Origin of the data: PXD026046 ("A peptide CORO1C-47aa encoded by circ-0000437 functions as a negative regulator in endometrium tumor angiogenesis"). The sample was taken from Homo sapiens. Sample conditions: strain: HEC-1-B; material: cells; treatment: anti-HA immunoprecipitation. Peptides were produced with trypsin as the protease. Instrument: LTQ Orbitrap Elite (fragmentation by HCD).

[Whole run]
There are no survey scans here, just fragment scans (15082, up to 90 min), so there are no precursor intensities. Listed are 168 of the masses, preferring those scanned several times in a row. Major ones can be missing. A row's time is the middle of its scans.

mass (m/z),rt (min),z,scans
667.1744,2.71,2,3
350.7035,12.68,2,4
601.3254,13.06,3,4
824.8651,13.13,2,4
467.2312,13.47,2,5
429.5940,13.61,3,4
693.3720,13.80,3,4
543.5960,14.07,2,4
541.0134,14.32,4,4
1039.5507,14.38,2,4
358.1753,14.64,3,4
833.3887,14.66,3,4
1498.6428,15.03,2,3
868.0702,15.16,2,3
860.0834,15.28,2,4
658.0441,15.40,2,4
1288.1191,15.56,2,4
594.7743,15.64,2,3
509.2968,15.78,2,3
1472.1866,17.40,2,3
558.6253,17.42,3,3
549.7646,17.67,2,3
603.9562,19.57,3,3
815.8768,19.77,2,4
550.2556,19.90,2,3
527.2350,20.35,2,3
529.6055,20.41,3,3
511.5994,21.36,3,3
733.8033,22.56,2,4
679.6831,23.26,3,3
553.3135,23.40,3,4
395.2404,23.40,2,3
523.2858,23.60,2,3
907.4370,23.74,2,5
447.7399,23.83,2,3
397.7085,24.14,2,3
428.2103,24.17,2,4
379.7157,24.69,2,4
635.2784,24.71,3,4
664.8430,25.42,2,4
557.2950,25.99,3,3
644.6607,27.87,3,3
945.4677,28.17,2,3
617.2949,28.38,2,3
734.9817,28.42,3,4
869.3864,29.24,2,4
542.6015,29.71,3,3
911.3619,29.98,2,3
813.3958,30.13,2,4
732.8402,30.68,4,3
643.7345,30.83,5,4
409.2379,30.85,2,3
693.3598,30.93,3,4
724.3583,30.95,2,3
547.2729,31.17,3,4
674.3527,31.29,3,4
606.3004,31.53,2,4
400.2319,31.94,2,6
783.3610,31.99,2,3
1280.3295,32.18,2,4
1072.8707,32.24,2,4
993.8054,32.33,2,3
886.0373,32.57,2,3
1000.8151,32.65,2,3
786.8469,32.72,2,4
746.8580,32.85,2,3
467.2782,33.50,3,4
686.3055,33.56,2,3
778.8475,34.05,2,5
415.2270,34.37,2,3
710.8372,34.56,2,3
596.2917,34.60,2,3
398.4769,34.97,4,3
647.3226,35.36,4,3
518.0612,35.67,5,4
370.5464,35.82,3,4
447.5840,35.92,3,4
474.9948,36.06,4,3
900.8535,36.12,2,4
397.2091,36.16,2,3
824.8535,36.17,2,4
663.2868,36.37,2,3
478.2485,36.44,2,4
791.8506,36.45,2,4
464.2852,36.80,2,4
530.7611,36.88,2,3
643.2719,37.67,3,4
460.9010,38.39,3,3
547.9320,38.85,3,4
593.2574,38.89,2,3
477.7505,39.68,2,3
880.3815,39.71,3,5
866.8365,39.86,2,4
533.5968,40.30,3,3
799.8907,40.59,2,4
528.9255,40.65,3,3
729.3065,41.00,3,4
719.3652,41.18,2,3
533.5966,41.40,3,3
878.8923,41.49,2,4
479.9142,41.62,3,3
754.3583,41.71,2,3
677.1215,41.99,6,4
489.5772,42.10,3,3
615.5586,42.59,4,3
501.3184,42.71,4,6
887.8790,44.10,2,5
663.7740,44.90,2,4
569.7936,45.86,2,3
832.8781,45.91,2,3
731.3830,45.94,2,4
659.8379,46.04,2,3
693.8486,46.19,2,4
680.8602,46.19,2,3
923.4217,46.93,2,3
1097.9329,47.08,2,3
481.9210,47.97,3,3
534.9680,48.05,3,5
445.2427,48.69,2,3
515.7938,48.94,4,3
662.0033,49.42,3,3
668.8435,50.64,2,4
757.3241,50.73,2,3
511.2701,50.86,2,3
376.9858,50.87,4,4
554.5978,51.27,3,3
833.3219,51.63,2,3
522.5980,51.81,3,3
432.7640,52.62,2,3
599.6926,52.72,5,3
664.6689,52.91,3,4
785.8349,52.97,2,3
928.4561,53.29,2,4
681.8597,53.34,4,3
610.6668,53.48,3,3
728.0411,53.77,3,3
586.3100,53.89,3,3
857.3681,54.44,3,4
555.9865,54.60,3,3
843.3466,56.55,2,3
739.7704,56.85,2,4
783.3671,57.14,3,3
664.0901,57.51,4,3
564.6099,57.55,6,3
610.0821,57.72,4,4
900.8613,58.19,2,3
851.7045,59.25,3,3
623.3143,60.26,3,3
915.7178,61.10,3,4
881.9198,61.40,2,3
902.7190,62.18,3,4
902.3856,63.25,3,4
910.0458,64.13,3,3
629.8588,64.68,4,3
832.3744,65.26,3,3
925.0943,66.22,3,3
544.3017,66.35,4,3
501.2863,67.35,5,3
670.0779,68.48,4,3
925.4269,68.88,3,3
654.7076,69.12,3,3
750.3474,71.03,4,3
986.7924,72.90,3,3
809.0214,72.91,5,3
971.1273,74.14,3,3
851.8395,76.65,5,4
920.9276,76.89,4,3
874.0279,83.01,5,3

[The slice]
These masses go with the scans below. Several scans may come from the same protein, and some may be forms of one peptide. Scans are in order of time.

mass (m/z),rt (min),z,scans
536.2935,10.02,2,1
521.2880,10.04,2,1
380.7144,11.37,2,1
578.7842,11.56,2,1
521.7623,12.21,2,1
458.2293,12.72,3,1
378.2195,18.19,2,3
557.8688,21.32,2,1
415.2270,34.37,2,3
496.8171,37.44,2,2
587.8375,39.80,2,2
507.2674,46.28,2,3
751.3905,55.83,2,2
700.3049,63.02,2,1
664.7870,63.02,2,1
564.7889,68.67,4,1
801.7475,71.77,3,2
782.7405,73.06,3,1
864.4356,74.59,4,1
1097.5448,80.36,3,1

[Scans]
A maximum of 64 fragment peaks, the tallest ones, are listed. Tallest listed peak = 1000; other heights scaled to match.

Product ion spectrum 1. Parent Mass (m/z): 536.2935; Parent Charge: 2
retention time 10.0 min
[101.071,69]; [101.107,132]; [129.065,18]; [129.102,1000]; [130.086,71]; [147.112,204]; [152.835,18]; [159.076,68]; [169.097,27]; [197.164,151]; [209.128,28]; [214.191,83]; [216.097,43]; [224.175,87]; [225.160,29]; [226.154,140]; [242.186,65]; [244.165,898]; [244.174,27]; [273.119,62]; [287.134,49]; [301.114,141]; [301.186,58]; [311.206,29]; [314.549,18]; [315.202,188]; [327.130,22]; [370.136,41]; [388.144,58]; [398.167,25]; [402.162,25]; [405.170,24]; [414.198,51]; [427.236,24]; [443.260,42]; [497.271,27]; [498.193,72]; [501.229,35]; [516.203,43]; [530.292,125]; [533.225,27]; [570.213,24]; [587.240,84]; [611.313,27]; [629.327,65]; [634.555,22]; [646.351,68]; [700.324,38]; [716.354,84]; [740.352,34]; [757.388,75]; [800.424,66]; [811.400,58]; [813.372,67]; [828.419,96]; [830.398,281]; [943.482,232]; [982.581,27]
First choice: KLNE(+57.02)SQAPK (confidence 90%)
Source protein: Immunoglobulin G-binding protein A (spa, P38507, Staphylococcus aureus), a common contaminant
Peaks accounted for:
101.071: imm. Q
101.107: a1
129.102: y1-H2O
130.086: y1-NH3
147.112: y1
169.097: internal AP
214.191: a2
216.097: internal SQ
224.175: b2-H2O
225.160: b2-NH3
226.154: y2-H2O
242.186: b2
244.165: y2
273.119: internal NE(+57.02)-CO
287.134: internal SQA
301.114: internal NE(+57.02)
315.202: y3
370.136: internal NE(+57.02)S-H2O
388.144: internal NE(+57.02)S
402.162: internal E(+57.02)SQ
414.198: internal LNE(+57.02)
443.260: y4
501.229: internal LNE(+57.02)S
516.203: internal NE(+57.02)SQ
530.292: y5
611.313: b5-H2O
629.327: b5
716.354: y6
740.352: b6-NH3
757.388: b6
800.424: a7
811.400: b7-NH3
813.372: y7-NH3
828.419: b7
830.398: y7
943.482: y8

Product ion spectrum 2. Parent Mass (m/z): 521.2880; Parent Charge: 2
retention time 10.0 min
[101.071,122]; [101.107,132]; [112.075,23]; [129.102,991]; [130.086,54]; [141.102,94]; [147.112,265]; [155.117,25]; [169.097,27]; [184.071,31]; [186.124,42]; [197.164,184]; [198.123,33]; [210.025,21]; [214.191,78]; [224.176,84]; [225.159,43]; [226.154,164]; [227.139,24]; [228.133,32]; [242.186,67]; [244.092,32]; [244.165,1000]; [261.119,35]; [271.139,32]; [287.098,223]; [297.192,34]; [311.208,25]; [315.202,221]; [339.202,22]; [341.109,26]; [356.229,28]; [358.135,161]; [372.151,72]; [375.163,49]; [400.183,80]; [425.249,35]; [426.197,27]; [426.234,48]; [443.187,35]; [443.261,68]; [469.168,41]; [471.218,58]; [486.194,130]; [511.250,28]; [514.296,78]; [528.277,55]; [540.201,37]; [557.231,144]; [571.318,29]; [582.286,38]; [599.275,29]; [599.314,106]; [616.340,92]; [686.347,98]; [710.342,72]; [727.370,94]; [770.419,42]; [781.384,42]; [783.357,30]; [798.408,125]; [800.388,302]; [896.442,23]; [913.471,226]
First choice: KLND(+57.02)AQAPK (confidence 90%)
Source protein: Immunoglobulin G-binding protein A (spa, P38507, Staphylococcus aureus), a common contaminant
Peaks accounted for:
101.071: imm. Q
101.107: a1
129.102: y1-H2O
130.086: y1-NH3
141.102: internal AP-CO
147.112: y1
169.097: internal AP
214.191: a2
224.176: b2-H2O
225.159: b2-NH3
226.154: y2-H2O
227.139: y2-NH3
228.133: internal LN
242.186: b2
244.092: internal D(+57.02)A
244.165: y2
271.139: internal AQA
287.098: internal ND(+57.02)
297.192: y3-H2O
315.202: y3
339.202: b3-NH3
356.229: b3
358.135: internal ND(+57.02)A
372.151: internal D(+57.02)AQ
400.183: internal LND(+57.02)
425.249: y4-H2O
426.234: y4-NH3
443.187: internal D(+57.02)AQA
443.261: y4
471.218: internal LND(+57.02)A
486.194: internal ND(+57.02)AQ
511.250: b4-NH3
514.296: y5
528.277: b4
571.318: a5
582.286: b5-NH3
599.314: b5
686.347: y6
710.342: b6-NH3
727.370: b6
770.419: a7
781.384: b7-NH3
783.357: y7-NH3
798.408: b7
800.388: y7
896.442: y8-NH3
913.471: y8

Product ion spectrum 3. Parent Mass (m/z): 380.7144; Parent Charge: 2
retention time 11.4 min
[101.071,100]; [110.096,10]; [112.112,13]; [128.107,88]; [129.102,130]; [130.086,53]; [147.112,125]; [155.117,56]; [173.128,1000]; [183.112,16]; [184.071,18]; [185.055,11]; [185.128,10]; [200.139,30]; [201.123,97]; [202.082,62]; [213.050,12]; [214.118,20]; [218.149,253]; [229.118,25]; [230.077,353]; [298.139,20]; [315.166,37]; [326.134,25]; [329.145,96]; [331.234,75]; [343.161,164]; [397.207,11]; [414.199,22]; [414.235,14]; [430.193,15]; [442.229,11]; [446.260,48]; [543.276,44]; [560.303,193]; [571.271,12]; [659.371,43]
First choice: TVNDIAK (confidence 99%)
Source protein: Immunoglobulin G-binding protein A (spa, P38507, Staphylococcus aureus), a common contaminant
Peaks accounted for:
129.102: y1-H2O
130.086: y1-NH3
147.112: y1
173.128: a2
183.112: b2-H2O
185.128: internal IA
200.139: y2-H2O
201.123: b2
202.082: internal ND-CO
214.118: internal VN
218.149: y2
229.118: internal DI
230.077: internal ND
298.139: b3-NH3
315.166: b3
329.145: internal VND
331.234: y3
343.161: internal NDI
414.199: internal NDIA
430.193: b4
442.229: internal VNDI
446.260: y4
543.276: b5
560.303: y5
659.371: y6

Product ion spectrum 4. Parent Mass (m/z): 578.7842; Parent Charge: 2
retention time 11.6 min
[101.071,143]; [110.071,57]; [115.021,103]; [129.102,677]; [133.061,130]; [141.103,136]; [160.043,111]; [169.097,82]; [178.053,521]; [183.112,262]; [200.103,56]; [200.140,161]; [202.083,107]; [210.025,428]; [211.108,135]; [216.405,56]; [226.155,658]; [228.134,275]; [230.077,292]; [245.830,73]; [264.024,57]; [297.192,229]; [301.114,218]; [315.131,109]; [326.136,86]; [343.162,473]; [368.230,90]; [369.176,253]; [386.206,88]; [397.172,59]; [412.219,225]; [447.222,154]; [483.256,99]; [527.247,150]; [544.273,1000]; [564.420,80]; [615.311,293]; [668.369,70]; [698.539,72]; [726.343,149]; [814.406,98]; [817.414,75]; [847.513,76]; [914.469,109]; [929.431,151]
First choice: LNDAQAPKADN (confidence 99%)
Source protein: Immunoglobulin G-binding protein A (spa, P38507, Staphylococcus aureus), a common contaminant
Peaks accounted for:
101.071: imm. Q
133.061: y1
141.103: internal AP-CO
169.097: internal AP
200.103: internal AQ
200.140: a2
211.108: b2-NH3
226.155: internal PK
228.134: b2
230.077: y2-H2O
297.192: internal APK
301.114: y3-H2O
315.131: internal DAQ
326.136: b3-NH3
343.162: b3
368.230: internal APKA
397.172: b4-NH3
412.219: internal PKAD
447.222: y4
527.247: y5-NH3
544.273: y5
615.311: y6
726.343: y7-NH3
814.406: y8
929.431: y9

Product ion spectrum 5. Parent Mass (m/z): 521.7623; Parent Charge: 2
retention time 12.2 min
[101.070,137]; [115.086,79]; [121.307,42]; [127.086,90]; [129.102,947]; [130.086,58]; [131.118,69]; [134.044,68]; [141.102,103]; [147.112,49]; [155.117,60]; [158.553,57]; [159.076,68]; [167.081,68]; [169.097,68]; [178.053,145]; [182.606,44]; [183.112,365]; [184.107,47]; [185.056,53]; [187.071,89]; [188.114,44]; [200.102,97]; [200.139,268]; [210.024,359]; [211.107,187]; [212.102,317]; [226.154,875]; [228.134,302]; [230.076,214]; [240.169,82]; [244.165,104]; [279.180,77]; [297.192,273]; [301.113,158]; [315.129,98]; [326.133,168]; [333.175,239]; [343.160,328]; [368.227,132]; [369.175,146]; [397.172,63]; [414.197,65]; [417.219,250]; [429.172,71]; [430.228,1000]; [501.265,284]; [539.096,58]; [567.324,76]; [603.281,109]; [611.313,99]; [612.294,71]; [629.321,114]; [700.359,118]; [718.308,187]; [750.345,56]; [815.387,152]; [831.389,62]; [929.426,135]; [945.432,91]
Relative to scan 4, this peptide measures about 114.04 Da lighter. The peaks in common include scan 4's b2 and b3. Moved by the same mass: that scan's y4 to 333.175 (y3 here), y5 to 430.228 (y4 here), y6 to 501.265 (y5 here), y8 to 700.359 (y7 here), y9 to 815.387 (y8 here).
First choice: LNDAQAPKAD (confidence 99%)
Source protein: Immunoglobulin G-binding protein A (spa, P38507, Staphylococcus aureus), a common contaminant
Peaks accounted for:
101.070: imm. Q
134.044: y1
187.071: y2-H2O
200.139: a2
211.107: b2-NH3
228.134: b2
297.192: internal APK
301.113: internal NDA
315.129: internal DAQ
326.133: b3-NH3
333.175: y3
343.160: b3
368.227: internal APKA
397.172: b4-NH3
414.197: b4
429.172: internal NDAQ
430.228: y4
501.265: y5
611.313: y6-H2O
612.294: y6-NH3
629.321: y6
700.359: y7
815.387: y8
929.426: y9

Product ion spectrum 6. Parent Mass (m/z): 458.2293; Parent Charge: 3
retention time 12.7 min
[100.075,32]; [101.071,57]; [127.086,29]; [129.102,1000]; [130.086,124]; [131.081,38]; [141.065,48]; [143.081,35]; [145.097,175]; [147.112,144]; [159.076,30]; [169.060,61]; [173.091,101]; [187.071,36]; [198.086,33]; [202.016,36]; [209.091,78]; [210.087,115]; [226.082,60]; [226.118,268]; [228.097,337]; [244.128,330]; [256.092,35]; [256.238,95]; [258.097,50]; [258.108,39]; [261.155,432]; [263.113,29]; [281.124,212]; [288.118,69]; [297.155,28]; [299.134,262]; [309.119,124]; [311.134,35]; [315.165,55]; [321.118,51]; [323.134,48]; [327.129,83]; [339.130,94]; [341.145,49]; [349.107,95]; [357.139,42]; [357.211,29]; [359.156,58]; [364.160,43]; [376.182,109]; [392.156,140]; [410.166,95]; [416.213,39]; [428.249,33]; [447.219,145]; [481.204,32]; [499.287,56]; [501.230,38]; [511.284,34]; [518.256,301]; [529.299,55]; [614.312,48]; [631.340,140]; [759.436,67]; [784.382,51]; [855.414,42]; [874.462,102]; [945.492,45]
First choice: AN(-17.03)GTTADKIAADNK (confidence 70%)
Source protein: Immunoglobulin G-binding protein A (spa, P38507, Staphylococcus aureus), a common contaminant, if the peptide is right
Peaks accounted for:
129.102: y1-H2O
130.086: y1-NH3
131.081: y2++
141.065: a2
147.112: y1
169.060: b2
198.086: a3
226.082: b3
244.128: y2-NH3
256.092: internal N(-17.03)GT
258.108: internal AAD
261.155: y2
288.118: internal TAD
299.134: a4
309.119: b4-H2O
315.165: internal ADK
327.129: b4
357.139: internal N(-17.03)GTT
357.211: internal DKI
359.156: y3-NH3
376.182: y3
410.166: b5-H2O
416.213: internal TADK
428.249: internal ADKI
447.219: y4
481.204: b6-H2O
501.230: y5-NH3
518.256: y5
614.312: y6-NH3
631.340: y6
759.436: y7
855.414: b9
874.462: y8
945.492: y9

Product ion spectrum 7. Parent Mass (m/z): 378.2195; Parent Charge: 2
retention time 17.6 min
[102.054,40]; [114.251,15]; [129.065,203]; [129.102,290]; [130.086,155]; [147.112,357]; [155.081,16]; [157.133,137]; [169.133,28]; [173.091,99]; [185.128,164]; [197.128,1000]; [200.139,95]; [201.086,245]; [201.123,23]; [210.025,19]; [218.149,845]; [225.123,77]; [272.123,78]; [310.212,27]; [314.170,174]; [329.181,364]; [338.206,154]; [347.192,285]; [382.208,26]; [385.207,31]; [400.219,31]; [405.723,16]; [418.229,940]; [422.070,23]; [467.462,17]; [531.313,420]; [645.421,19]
First choice: (-17.03)-QILEAAK (confidence 90%)
Source protein: Talin-2 (TLN2, Q9Y4G6) (or a close relative)
Peaks accounted for:
102.054: imm. E
129.102: y1-H2O
130.086: y1-NH3
147.112: y1
173.091: internal EA-CO
197.128: a2
200.139: y2-H2O
201.086: internal EA
201.123: y2-NH3
218.149: y2
225.123: b2
272.123: internal EAA
310.212: a3
314.170: internal LEA
338.206: b3
385.207: internal LEAA
400.219: y4-H2O
418.229: y4
531.313: y5

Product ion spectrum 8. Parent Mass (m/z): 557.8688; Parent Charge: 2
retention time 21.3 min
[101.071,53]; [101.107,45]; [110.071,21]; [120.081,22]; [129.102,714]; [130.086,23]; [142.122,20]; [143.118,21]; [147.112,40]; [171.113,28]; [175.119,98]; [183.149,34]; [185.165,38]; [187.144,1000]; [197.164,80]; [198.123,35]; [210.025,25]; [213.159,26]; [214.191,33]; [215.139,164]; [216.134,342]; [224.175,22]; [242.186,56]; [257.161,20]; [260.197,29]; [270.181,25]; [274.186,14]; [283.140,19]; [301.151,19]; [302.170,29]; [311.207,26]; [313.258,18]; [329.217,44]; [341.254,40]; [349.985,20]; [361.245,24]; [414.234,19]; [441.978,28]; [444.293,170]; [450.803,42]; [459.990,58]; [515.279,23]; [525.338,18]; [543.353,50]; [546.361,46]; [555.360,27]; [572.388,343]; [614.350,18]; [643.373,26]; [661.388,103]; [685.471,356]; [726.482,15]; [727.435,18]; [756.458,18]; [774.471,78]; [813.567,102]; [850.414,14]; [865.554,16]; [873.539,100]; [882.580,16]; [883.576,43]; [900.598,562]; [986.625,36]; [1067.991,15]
First choice: TISKIKGLVR (confidence 99%)
Peaks accounted for:
101.107: imm. K
143.118: internal GL-CO
171.113: internal GL
175.119: y1
185.165: internal LV-CO
187.144: a2
198.123: internal SK-H2O
213.159: internal LV
214.191: internal KI-CO
215.139: b2
216.134: internal SK
242.186: internal KI
257.161: y2-NH3
270.181: internal GLV
274.186: y2
302.170: b3
311.207: internal ISK-H2O
329.217: internal ISK
444.293: y4
450.803: y8++
525.338: b5-H2O
543.353: b5
555.360: y5-NH3
572.388: y5
685.471: y6
813.567: y7
882.580: y8-H2O
883.576: y8-NH3
900.598: y8

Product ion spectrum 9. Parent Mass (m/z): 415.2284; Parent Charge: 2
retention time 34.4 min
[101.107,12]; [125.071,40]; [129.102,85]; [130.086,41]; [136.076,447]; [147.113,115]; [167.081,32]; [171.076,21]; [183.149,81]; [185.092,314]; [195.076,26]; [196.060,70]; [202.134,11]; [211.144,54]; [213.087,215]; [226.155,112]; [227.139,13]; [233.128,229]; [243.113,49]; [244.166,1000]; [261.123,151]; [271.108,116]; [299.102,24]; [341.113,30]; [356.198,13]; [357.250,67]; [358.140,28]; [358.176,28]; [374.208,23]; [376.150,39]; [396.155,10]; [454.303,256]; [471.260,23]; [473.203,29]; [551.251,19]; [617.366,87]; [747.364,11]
First choice: VEM(+15.99)PLPK (confidence 98%)
Source protein: Nucleoprotein TPR (TPR, P12270)
Peaks accounted for:
101.107: imm. K
129.102: y1-H2O
130.086: y1-NH3
147.113: y1
183.149: internal PL-CO
211.144: internal PL
226.155: y2-H2O
227.139: y2-NH3
244.166: y2
357.250: y3
358.140: b3-H2O
358.176: internal M(+15.99)PL
376.150: b3
454.303: y4
473.203: b4

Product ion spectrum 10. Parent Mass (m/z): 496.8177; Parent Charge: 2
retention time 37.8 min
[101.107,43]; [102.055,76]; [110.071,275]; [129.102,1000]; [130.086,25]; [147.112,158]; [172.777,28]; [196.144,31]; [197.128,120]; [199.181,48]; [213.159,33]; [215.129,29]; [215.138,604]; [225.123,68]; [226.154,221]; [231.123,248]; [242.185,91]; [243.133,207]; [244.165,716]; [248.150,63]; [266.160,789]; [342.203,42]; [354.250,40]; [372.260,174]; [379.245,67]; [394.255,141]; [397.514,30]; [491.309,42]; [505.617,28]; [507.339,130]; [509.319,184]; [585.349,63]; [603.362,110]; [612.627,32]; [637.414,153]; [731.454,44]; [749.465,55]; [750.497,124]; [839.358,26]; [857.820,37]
First choice: ELLKHKPK (confidence 99%)
Source protein: Albumin (ALB, P02769, Bos taurus), a common contaminant
Peaks accounted for:
101.107: imm. K
102.055: a1
110.071: imm. H
129.102: y1-H2O
130.086: y1-NH3
147.112: y1
215.138: a2
225.123: b2-H2O
226.154: y2-H2O
242.185: internal LK
243.133: b2
244.165: y2
266.160: internal KH
354.250: y3-H2O
372.260: y3
379.245: internal LKH
394.255: internal KHK
491.309: y4-H2O
507.339: internal LKHK
509.319: y4
603.362: b5-H2O
637.414: y5
731.454: b6-H2O
749.465: b6
750.497: y6

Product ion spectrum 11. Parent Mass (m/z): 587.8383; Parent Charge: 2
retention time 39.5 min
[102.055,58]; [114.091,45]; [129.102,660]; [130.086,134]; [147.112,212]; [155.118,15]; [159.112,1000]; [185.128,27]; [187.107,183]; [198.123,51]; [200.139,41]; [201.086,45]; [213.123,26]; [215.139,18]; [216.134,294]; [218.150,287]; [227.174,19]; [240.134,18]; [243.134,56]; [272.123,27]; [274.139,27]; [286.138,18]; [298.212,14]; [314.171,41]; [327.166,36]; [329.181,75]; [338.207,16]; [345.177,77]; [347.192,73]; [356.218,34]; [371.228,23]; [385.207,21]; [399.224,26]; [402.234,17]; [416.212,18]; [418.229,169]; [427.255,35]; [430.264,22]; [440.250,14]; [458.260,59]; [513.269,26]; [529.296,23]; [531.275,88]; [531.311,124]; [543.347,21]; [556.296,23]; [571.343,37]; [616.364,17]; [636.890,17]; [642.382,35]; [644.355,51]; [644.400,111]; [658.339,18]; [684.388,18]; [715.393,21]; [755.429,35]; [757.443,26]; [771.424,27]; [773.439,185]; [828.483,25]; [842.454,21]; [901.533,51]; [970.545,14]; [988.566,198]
First choice: SVSKEILAEAK (confidence 99%)
Source protein: Immunoglobulin G-binding protein A (spa, P38507, Staphylococcus aureus), a common contaminant
Peaks accounted for:
102.055: imm. E
129.102: y1-H2O
130.086: y1-NH3
147.112: y1
159.112: a2
185.128: internal LA
187.107: b2
198.123: internal SK-H2O
200.139: y2-H2O
201.086: internal AE
215.139: internal EI-CO
216.134: internal SK
218.150: y2
227.174: internal IL
243.134: internal EI
272.123: internal AEA
274.139: b3
298.212: internal ILA
314.171: b6-NH3++
327.166: internal SKE-H2O
329.181: y3-H2O
338.207: internal EIL-H2O
345.177: internal SKE
347.192: y3
356.218: internal EIL
371.228: internal KEI
385.207: b4-NH3
402.234: b4
418.229: y4
427.255: internal EILA
458.260: internal SKEI
513.269: b5-H2O
531.275: b5
531.311: y5
616.364: a6
644.355: b6
644.400: y6
755.429: y7-H2O
757.443: b7
773.439: y7
828.483: b8
901.533: y8
988.566: y9

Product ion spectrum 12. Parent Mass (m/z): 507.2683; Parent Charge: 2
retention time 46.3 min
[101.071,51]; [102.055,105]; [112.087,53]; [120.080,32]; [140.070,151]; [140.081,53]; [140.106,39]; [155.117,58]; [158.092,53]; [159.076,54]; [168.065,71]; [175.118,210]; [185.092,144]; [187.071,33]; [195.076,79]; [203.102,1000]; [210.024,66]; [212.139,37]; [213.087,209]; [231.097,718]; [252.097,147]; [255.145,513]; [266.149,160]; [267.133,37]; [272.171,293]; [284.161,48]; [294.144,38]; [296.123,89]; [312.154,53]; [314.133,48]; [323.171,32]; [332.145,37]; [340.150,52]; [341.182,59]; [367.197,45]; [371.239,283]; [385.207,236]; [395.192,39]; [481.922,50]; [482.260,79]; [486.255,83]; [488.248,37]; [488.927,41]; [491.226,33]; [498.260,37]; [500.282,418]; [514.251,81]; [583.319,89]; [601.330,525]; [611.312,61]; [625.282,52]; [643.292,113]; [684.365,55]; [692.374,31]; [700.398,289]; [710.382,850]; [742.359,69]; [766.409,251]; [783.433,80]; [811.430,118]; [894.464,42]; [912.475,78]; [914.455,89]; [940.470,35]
First choice: TTPVDPIDR (confidence 98%)
Source protein: Protein broad-minded (TBC1D32, Q96NH3)
Peaks accounted for:
112.087: imm. R-NH3
158.092: y1-NH3
175.118: y1
185.092: b2-H2O
203.102: b2
312.154: internal PVD
486.255: a5
498.260: p-H2O++
500.282: y4
514.251: b5
811.430: y7
894.464: y8-H2O
912.475: y8

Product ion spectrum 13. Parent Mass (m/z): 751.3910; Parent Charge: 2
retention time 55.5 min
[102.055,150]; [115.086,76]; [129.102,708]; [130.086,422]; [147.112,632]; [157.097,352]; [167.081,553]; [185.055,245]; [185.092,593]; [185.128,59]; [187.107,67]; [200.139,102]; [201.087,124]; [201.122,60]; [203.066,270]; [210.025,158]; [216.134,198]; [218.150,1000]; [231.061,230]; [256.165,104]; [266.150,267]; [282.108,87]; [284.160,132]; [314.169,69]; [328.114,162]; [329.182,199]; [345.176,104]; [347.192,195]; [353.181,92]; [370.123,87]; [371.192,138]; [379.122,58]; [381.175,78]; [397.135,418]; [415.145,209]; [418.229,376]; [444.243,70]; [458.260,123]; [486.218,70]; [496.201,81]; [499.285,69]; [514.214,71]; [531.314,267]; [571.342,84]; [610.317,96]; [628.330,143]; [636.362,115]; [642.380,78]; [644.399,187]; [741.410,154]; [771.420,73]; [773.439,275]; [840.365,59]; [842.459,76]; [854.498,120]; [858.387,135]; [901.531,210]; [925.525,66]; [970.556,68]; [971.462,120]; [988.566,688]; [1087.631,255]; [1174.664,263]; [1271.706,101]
Against scan 11, this peptide measures about 327.11 Da heavier. The peaks in common include that scan's y2, y3, y4, y5, y6, y7, y8 and y9. Shifted by that mass: that scan's b2 to 514.214 (b5 here), b5 to 858.387 (b8 here), b6 to 971.462 (b9 here).
First choice: DDPSVSKEILAEAK (confidence 99%)
Source protein: Immunoglobulin G-binding protein A (spa, P38507, Staphylococcus aureus), a common contaminant
Peaks accounted for:
102.055: imm. E
129.102: y1-H2O
130.086: y1-NH3
147.112: y1
157.097: internal PS-CO
167.081: internal PS-H2O
185.092: internal PS
185.128: internal LA
187.107: internal SV
200.139: y2-H2O
201.087: internal AE
201.122: y2-NH3
203.066: a2
216.134: internal SK
218.150: y2
231.061: b2
266.150: internal PSV-H2O
284.160: internal PSV
314.169: internal LAE
328.114: b3
329.182: y3-H2O
345.176: internal SKE
347.192: y3
371.192: internal PSVS
397.135: b4-H2O
415.145: b4
418.229: y4
444.243: internal VSKE
458.260: internal SKEI
486.218: a5
496.201: b5-H2O
499.285: internal PSVSK
514.214: b5
531.314: y5
628.330: internal PSVSKE
636.362: y12++
644.399: y6
773.439: y7
840.365: b8-H2O
858.387: b8
901.531: y8
970.556: y9-H2O
971.462: b9
988.566: y9
1087.631: y10
1174.664: y11

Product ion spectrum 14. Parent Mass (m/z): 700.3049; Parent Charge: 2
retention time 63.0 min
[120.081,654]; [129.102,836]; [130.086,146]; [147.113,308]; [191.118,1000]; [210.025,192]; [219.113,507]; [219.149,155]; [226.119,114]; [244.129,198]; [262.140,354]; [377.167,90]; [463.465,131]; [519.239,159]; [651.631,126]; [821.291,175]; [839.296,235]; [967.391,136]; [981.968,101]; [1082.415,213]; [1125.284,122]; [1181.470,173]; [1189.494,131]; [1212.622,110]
First choice: AFVDKC(+57.02)C(+57.02)AADDK (confidence 99%)
Source protein: Albumin (ALB, P02769, Bos taurus), a common contaminant
Peaks accounted for:
120.081: imm. F
129.102: y1-H2O
130.086: y1-NH3
147.113: y1
191.118: a2
219.113: b2
244.129: y2-H2O
262.140: y2
377.167: y3
519.239: y5
821.291: y7-H2O
839.296: y7
967.391: y8
1082.415: y9
1181.470: y10

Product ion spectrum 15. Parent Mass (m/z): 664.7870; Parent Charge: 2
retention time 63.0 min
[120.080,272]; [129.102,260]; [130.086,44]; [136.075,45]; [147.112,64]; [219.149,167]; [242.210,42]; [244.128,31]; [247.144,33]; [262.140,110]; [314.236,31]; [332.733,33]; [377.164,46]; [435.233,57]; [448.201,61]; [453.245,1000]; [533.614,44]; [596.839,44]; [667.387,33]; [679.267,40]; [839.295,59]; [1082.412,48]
Relative to scan 14, this peptide measures about 71.04 Da lighter. Shared peaks include that scan's y1, y2, y3, y7 and y9. Moved by the same mass: scan 14's y5 to 448.201 (y4 here).
First choice: FVDKC(+57.02)C(+57.02)AADDK (confidence 99%)
Source protein: Albumin (ALB, P02769, Bos taurus), a common contaminant
Peaks accounted for:
120.080: imm. F
129.102: y1-H2O
130.086: y1-NH3
147.112: y1
219.149: a2
244.128: y2-H2O
247.144: b2
262.140: y2
377.164: y3
448.201: y4
679.267: y6
839.295: y7
1082.412: y9

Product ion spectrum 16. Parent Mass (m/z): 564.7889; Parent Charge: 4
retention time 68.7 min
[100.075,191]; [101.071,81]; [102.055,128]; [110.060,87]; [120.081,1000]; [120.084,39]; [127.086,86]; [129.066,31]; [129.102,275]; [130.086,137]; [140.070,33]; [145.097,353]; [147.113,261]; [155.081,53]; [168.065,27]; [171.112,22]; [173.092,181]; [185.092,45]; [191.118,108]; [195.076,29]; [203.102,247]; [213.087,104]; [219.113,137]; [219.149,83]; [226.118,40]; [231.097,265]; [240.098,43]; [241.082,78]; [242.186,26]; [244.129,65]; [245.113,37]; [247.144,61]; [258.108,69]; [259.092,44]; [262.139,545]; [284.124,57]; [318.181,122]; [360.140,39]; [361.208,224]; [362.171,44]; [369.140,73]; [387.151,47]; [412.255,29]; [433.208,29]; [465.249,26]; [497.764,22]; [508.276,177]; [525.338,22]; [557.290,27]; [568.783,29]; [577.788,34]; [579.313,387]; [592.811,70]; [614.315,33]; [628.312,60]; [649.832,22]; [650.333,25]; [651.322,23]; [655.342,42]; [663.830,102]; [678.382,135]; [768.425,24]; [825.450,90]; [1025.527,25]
First choice: ATEE(+57.02)QLKTVMENFVAFVDK (confidence 25%) or ATEEQLKTVM(+57.02)ENFVAFVDK (confidence 15%) or ATEEQLKTVME(+57.02)NFVAFVDK (confidence 15%)
Source protein: Albumin (ALB, P02769, Bos taurus), a common contaminant, if the peptide is right
Peaks accounted for (best match):
101.071: imm. Q
102.055: imm. E
120.081: imm. F
129.102: y1-H2O
130.086: y1-NH3
145.097: a2
147.113: y1
155.081: b2-H2O
171.112: internal VA
173.092: b2
191.118: internal AF-CO
203.102: internal TE-CO
213.087: internal TE-H2O
219.113: internal AF
219.149: internal FV-CO
231.097: internal TE
242.186: internal LK
244.129: y2-H2O
245.113: y2-NH3
247.144: internal FV
262.139: y2
284.124: b3-H2O
318.181: internal FVA
361.208: y3
362.171: internal FVD
433.208: internal AFVD
465.249: internal FVAF
508.276: y4
579.313: y5
678.382: y6
825.450: y7

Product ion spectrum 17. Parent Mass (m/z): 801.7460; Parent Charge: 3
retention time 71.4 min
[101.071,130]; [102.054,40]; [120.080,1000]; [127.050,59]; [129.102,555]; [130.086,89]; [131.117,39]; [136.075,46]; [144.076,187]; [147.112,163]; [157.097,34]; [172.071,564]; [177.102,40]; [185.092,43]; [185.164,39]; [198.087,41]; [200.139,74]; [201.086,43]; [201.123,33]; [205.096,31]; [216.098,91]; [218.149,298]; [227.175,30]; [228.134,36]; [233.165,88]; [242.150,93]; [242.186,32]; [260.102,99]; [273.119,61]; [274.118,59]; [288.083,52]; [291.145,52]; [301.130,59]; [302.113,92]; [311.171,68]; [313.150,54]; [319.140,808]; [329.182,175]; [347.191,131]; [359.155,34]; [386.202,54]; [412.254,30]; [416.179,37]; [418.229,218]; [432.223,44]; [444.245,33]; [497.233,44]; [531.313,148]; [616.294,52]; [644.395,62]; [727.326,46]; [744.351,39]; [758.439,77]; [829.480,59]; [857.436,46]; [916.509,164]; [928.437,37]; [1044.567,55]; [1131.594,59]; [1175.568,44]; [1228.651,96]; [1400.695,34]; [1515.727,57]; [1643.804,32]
First choice: NGFIQSLKDD(+57.02)PSQSANLLAEAK (confidence 70%) or NGFIQSLKD(+57.02)DPSQSANLLAEAK (confidence 15%)
Source protein: Immunoglobulin G-binding protein A (spa, P38507, Staphylococcus aureus), a common contaminant
Peaks accounted for (best match):
101.071: imm. Q
102.054: imm. E
120.080: imm. F
129.102: y1-H2O
130.086: y1-NH3
144.076: a2
147.112: y1
157.097: internal PS-CO
172.071: b2
177.102: internal GF-CO
185.092: internal PS
198.087: internal QS-H2O
200.139: y2-H2O
201.086: internal AE
201.123: y2-NH3
205.096: internal GF
216.098: internal QS
218.149: y2
227.175: internal LL
228.134: internal NL
242.150: internal IQ
242.186: internal LK
273.119: internal SAN
288.083: internal DD(+57.02)
291.145: a3
301.130: b3-H2O
302.113: b3-NH3
313.150: internal PSQ
319.140: b3
329.182: y3-H2O
347.191: y3
386.202: internal SANL
412.254: internal ANLL
416.179: internal KDD(+57.02)
418.229: y4
432.223: b4
444.245: internal SLKD
531.313: y5
644.395: y6
744.351: b13++
758.439: y7
829.480: y8
916.509: y9
928.437: b17-NH3++
1044.567: y10
1131.594: y11
1175.568: b10
1228.651: y12
1400.695: y13
1515.727: y14

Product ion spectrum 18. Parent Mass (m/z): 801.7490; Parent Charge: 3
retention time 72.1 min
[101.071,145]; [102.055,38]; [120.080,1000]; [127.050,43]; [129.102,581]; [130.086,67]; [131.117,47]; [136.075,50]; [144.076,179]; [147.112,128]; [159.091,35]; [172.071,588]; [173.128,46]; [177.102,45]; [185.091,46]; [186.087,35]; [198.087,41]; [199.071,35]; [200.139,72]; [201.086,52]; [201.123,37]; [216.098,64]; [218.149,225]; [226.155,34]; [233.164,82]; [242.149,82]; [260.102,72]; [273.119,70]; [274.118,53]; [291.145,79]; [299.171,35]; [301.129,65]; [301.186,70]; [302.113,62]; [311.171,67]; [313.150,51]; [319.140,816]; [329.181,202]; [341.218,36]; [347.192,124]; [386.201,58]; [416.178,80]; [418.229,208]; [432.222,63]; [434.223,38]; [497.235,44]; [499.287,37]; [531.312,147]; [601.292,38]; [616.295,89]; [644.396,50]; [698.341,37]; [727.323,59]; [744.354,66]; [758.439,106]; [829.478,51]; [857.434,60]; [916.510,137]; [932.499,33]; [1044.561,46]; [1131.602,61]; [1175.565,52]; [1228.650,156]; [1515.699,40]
First choice: NGFIQSLKD(+57.02)DPSQSANLLAEAK (confidence 35%) or NGFIQSLKDD(+57.02)PSQSANLLAEAK (confidence 35%)
Source protein: Immunoglobulin G-binding protein A (spa, P38507, Staphylococcus aureus), a common contaminant, if the peptide is right
Peaks accounted for (best match):
101.071: imm. Q
102.055: imm. E
120.080: imm. F
129.102: y1-H2O
130.086: y1-NH3
144.076: a2
147.112: y1
172.071: b2
185.091: internal PS
186.087: internal AN
198.087: internal QS-H2O
200.139: y2-H2O
201.086: internal AE
201.123: y2-NH3
216.098: internal QS
218.149: y2
242.149: internal IQ
273.119: internal SAN
291.145: a3
299.171: internal ANL
301.129: b3-H2O
302.113: b3-NH3
313.150: internal PSQ
319.140: b3
329.181: y3-H2O
341.218: internal NLL
347.192: y3
386.201: internal SANL
416.178: internal KD(+57.02)D
418.229: y4
432.222: b4
531.312: y5
644.396: y6
744.354: b13++
758.439: y7
829.478: y8
916.510: y9
1044.561: y10
1131.602: y11
1175.565: b10
1228.650: y12

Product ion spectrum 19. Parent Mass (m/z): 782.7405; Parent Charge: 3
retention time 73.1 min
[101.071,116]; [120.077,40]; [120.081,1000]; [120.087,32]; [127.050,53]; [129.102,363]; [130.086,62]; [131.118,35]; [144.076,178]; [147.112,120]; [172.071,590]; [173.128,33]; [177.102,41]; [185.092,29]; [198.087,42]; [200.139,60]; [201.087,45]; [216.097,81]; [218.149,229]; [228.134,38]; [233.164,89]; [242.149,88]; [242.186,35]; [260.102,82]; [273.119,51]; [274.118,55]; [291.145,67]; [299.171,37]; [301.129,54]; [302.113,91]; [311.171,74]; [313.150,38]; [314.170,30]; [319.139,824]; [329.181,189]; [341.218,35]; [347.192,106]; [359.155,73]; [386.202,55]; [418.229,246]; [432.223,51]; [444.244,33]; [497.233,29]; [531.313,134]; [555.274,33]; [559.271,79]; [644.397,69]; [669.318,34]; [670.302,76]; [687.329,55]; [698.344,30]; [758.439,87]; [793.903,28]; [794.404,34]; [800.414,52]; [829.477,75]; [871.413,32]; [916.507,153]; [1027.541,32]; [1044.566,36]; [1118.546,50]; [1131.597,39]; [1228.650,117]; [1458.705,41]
First choice: NGFIQSLKDDPSQSANLLAEAK (confidence 99%)
Source protein: Immunoglobulin G-binding protein A (spa, P38507, Staphylococcus aureus), a common contaminant
Peaks accounted for:
101.071: imm. Q
120.081: imm. F
129.102: y1-H2O
130.086: y1-NH3
144.076: a2
147.112: y1
172.071: b2
185.092: internal PS
198.087: internal QS-H2O
200.139: y2-H2O
201.087: internal AE
216.097: internal QS
218.149: y2
228.134: internal NL
242.149: internal IQ
242.186: internal LK
273.119: internal SAN
291.145: a3
299.171: internal ANL
301.129: b3-H2O
302.113: b3-NH3
313.150: internal PSQ
314.170: internal LAE
319.139: b3
329.181: y3-H2O
341.218: internal NLL
347.192: y3
359.155: internal KDD
386.202: internal SANL
418.229: y4
432.223: b4
444.244: internal SLKD
531.313: y5
644.397: y6
758.439: y7
793.903: y15++
794.404: y15++ isotope
829.477: y8
916.507: y9
1027.541: y10-NH3
1044.566: y10
1118.546: b10
1131.597: y11
1228.650: y12
1458.705: y14

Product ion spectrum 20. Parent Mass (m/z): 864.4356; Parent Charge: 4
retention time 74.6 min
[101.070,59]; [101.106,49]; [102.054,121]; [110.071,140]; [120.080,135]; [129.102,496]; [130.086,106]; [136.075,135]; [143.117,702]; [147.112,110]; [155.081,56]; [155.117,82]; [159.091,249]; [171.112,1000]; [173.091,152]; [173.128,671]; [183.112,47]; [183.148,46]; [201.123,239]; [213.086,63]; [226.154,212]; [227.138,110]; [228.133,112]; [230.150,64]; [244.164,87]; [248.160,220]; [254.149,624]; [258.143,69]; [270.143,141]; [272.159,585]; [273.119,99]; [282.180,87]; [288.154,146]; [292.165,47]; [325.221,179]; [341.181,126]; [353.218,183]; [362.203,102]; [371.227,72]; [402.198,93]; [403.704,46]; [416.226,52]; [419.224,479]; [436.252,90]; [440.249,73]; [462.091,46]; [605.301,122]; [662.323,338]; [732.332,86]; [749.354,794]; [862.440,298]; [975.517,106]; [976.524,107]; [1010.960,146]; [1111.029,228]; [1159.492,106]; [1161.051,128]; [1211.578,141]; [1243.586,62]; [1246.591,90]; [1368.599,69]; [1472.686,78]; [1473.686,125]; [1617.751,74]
First choice: SAASLNSRVASISLPTSC(+57.02)ASAGTQC(+57.02)LISGWGNTK at M+2 (confidence 85%)
Source protein: Serine protease 1 (PRSS1, P00760, Bos taurus), a common contaminant
Peaks accounted for:
101.070: imm. Q
101.106: imm. K
129.102: y1-H2O
130.086: y1-NH3
147.112: y1
159.091: imm. W
173.091: y3-NH3++
230.150: y2-H2O
248.160: y2
254.149: internal ASL-H2O
258.143: internal VAS
270.143: internal SIS-H2O
272.159: internal ASL
273.119: internal GNT
288.154: internal SIS
362.203: y3
371.227: internal VASI
402.198: y4-NH3
419.224: y4
605.301: y5
662.323: y6
732.332: y7-NH3
749.354: y7
862.440: y8
975.517: y9
976.524: y9 isotope
1246.591: y11-NH3

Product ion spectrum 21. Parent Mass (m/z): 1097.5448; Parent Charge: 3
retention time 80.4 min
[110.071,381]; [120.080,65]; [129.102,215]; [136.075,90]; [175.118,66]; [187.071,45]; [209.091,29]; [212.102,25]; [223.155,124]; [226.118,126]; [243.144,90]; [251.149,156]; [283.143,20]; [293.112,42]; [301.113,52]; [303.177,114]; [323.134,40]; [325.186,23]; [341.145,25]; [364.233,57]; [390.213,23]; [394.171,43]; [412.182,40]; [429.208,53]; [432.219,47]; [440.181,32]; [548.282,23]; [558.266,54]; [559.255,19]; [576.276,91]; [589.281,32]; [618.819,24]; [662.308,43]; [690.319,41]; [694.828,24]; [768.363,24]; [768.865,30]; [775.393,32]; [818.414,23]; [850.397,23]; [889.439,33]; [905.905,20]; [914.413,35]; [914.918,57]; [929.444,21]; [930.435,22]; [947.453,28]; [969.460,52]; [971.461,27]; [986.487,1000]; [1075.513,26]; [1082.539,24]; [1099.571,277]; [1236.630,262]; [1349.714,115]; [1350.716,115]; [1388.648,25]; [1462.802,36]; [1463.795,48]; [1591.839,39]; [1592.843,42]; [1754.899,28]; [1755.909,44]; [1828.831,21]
First choice: ADNKFNKEQQNAFYEILHLPNLTEEQR at M+1 (confidence 85%)
Source protein: Immunoglobulin G-binding protein A (spa, P38507, Staphylococcus aureus), a common contaminant
Peaks accounted for:
110.071: imm. H
120.080: imm. F
136.075: imm. Y
175.118: y1
187.071: b2
212.102: internal PN
223.155: internal LH-CO
243.144: internal NK
251.149: internal LH
293.112: internal YE
301.113: b3
303.177: y2
325.186: internal LPN
364.233: internal ILH
390.213: internal NKF
412.182: b4-NH3
429.208: b4
432.219: y3
440.181: internal FYE
548.282: a5
558.266: b5-H2O
559.255: b5-NH3
576.276: b5
618.819: y10++
662.308: y5
690.319: b6
694.828: b12++
768.363: b13++
768.865: b13++ isotope
775.393: y6
818.414: b7
889.439: y7
905.905: b15-NH3++
914.413: b15++
914.918: b15++ isotope
929.444: b8-H2O
930.435: b8-NH3
947.453: b8
969.460: y8-NH3
986.487: y8
1075.513: b9
1082.539: y9-NH3
1099.571: y9
1236.630: y10
1349.714: y11
1350.716: y11 isotope
1388.648: b12
1462.802: y12
1463.795: y12 isotope
1591.839: y13
1592.843: y13 isotope
1754.899: y14
1755.909: y14 isotope

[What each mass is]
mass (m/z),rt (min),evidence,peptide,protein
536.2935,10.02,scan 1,KLNE(+57.02)SQAPK,"spa of Staphylococcus aureus, a contaminant"
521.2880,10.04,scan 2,KLND(+57.02)AQAPK,"spa of Staphylococcus aureus, a contaminant"
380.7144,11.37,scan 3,TVNDIAK,"spa of Staphylococcus aureus, a contaminant"
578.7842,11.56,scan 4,LNDAQAPKADN,"spa of Staphylococcus aureus, a contaminant"
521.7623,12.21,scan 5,LNDAQAPKAD,"spa of Staphylococcus aureus, a contaminant"
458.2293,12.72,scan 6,AN(-17.03)GTTADKIAADNK (uncertain),"spa of Staphylococcus aureus, a contaminant, if the peptide is right"
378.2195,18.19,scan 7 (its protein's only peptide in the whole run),(-17.03)-QILEAAK,TLN2 (or a close relative) (rests on one peptide)
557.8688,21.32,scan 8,TISKIKGLVR,-
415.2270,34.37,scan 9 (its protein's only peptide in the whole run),VEM(+15.99)PLPK,TPR (rests on one peptide)
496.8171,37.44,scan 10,ELLKHKPK,"ALB of Bos taurus, a contaminant"
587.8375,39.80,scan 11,SVSKEILAEAK,"spa of Staphylococcus aureus, a contaminant"
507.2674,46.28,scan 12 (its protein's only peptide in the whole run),TTPVDPIDR,TBC1D32 (rests on one peptide)
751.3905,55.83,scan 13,DDPSVSKEILAEAK,"spa of Staphylococcus aureus, a contaminant"
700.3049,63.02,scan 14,AFVDKC(+57.02)C(+57.02)AADDK,"ALB of Bos taurus, a contaminant"
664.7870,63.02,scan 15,FVDKC(+57.02)C(+57.02)AADDK,"ALB of Bos taurus, a contaminant"
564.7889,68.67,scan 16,ATEE(+57.02)QLKTVMENFVAFVDK (only a guess),"ALB of Bos taurus, a contaminant, if the peptide is right"
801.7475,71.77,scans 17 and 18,NGFIQSLKDD(+57.02)PSQSANLLAEAK (site uncertain),"spa of Staphylococcus aureus, a contaminant"
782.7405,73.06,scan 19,NGFIQSLKDDPSQSANLLAEAK,"spa of Staphylococcus aureus, a contaminant"
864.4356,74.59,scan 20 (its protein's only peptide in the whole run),SAASLNSRVASISLPTSC(+57.02)ASAGTQC(+57.02)LISGWGNTK at M+2,"PRSS1 of Bos taurus, a contaminant (rests on one peptide)"
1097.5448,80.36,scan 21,ADNKFNKEQQNAFYEILHLPNLTEEQR at M+1,"spa of Staphylococcus aureus, a contaminant"

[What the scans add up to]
- Scans 1, 2, 3, 4, 5, 11, 13, 17, 19 and 21: 9 peptides of Immunoglobulin G-binding protein A (spa, P38507, Staphylococcus aureus), a common contaminant. These scans cover residues 145-153, 181-202, 261-296, 305-318 and 422-428 of its 508 residues. Scans 6 and 18 may belong here too.
- Scans 10, 14 and 15: 3 peptides of Albumin (ALB, P02769, Bos taurus), a common contaminant. These scans cover residues 554-561 and 576-587 of its 607 residues. Scan 16 may belong here too.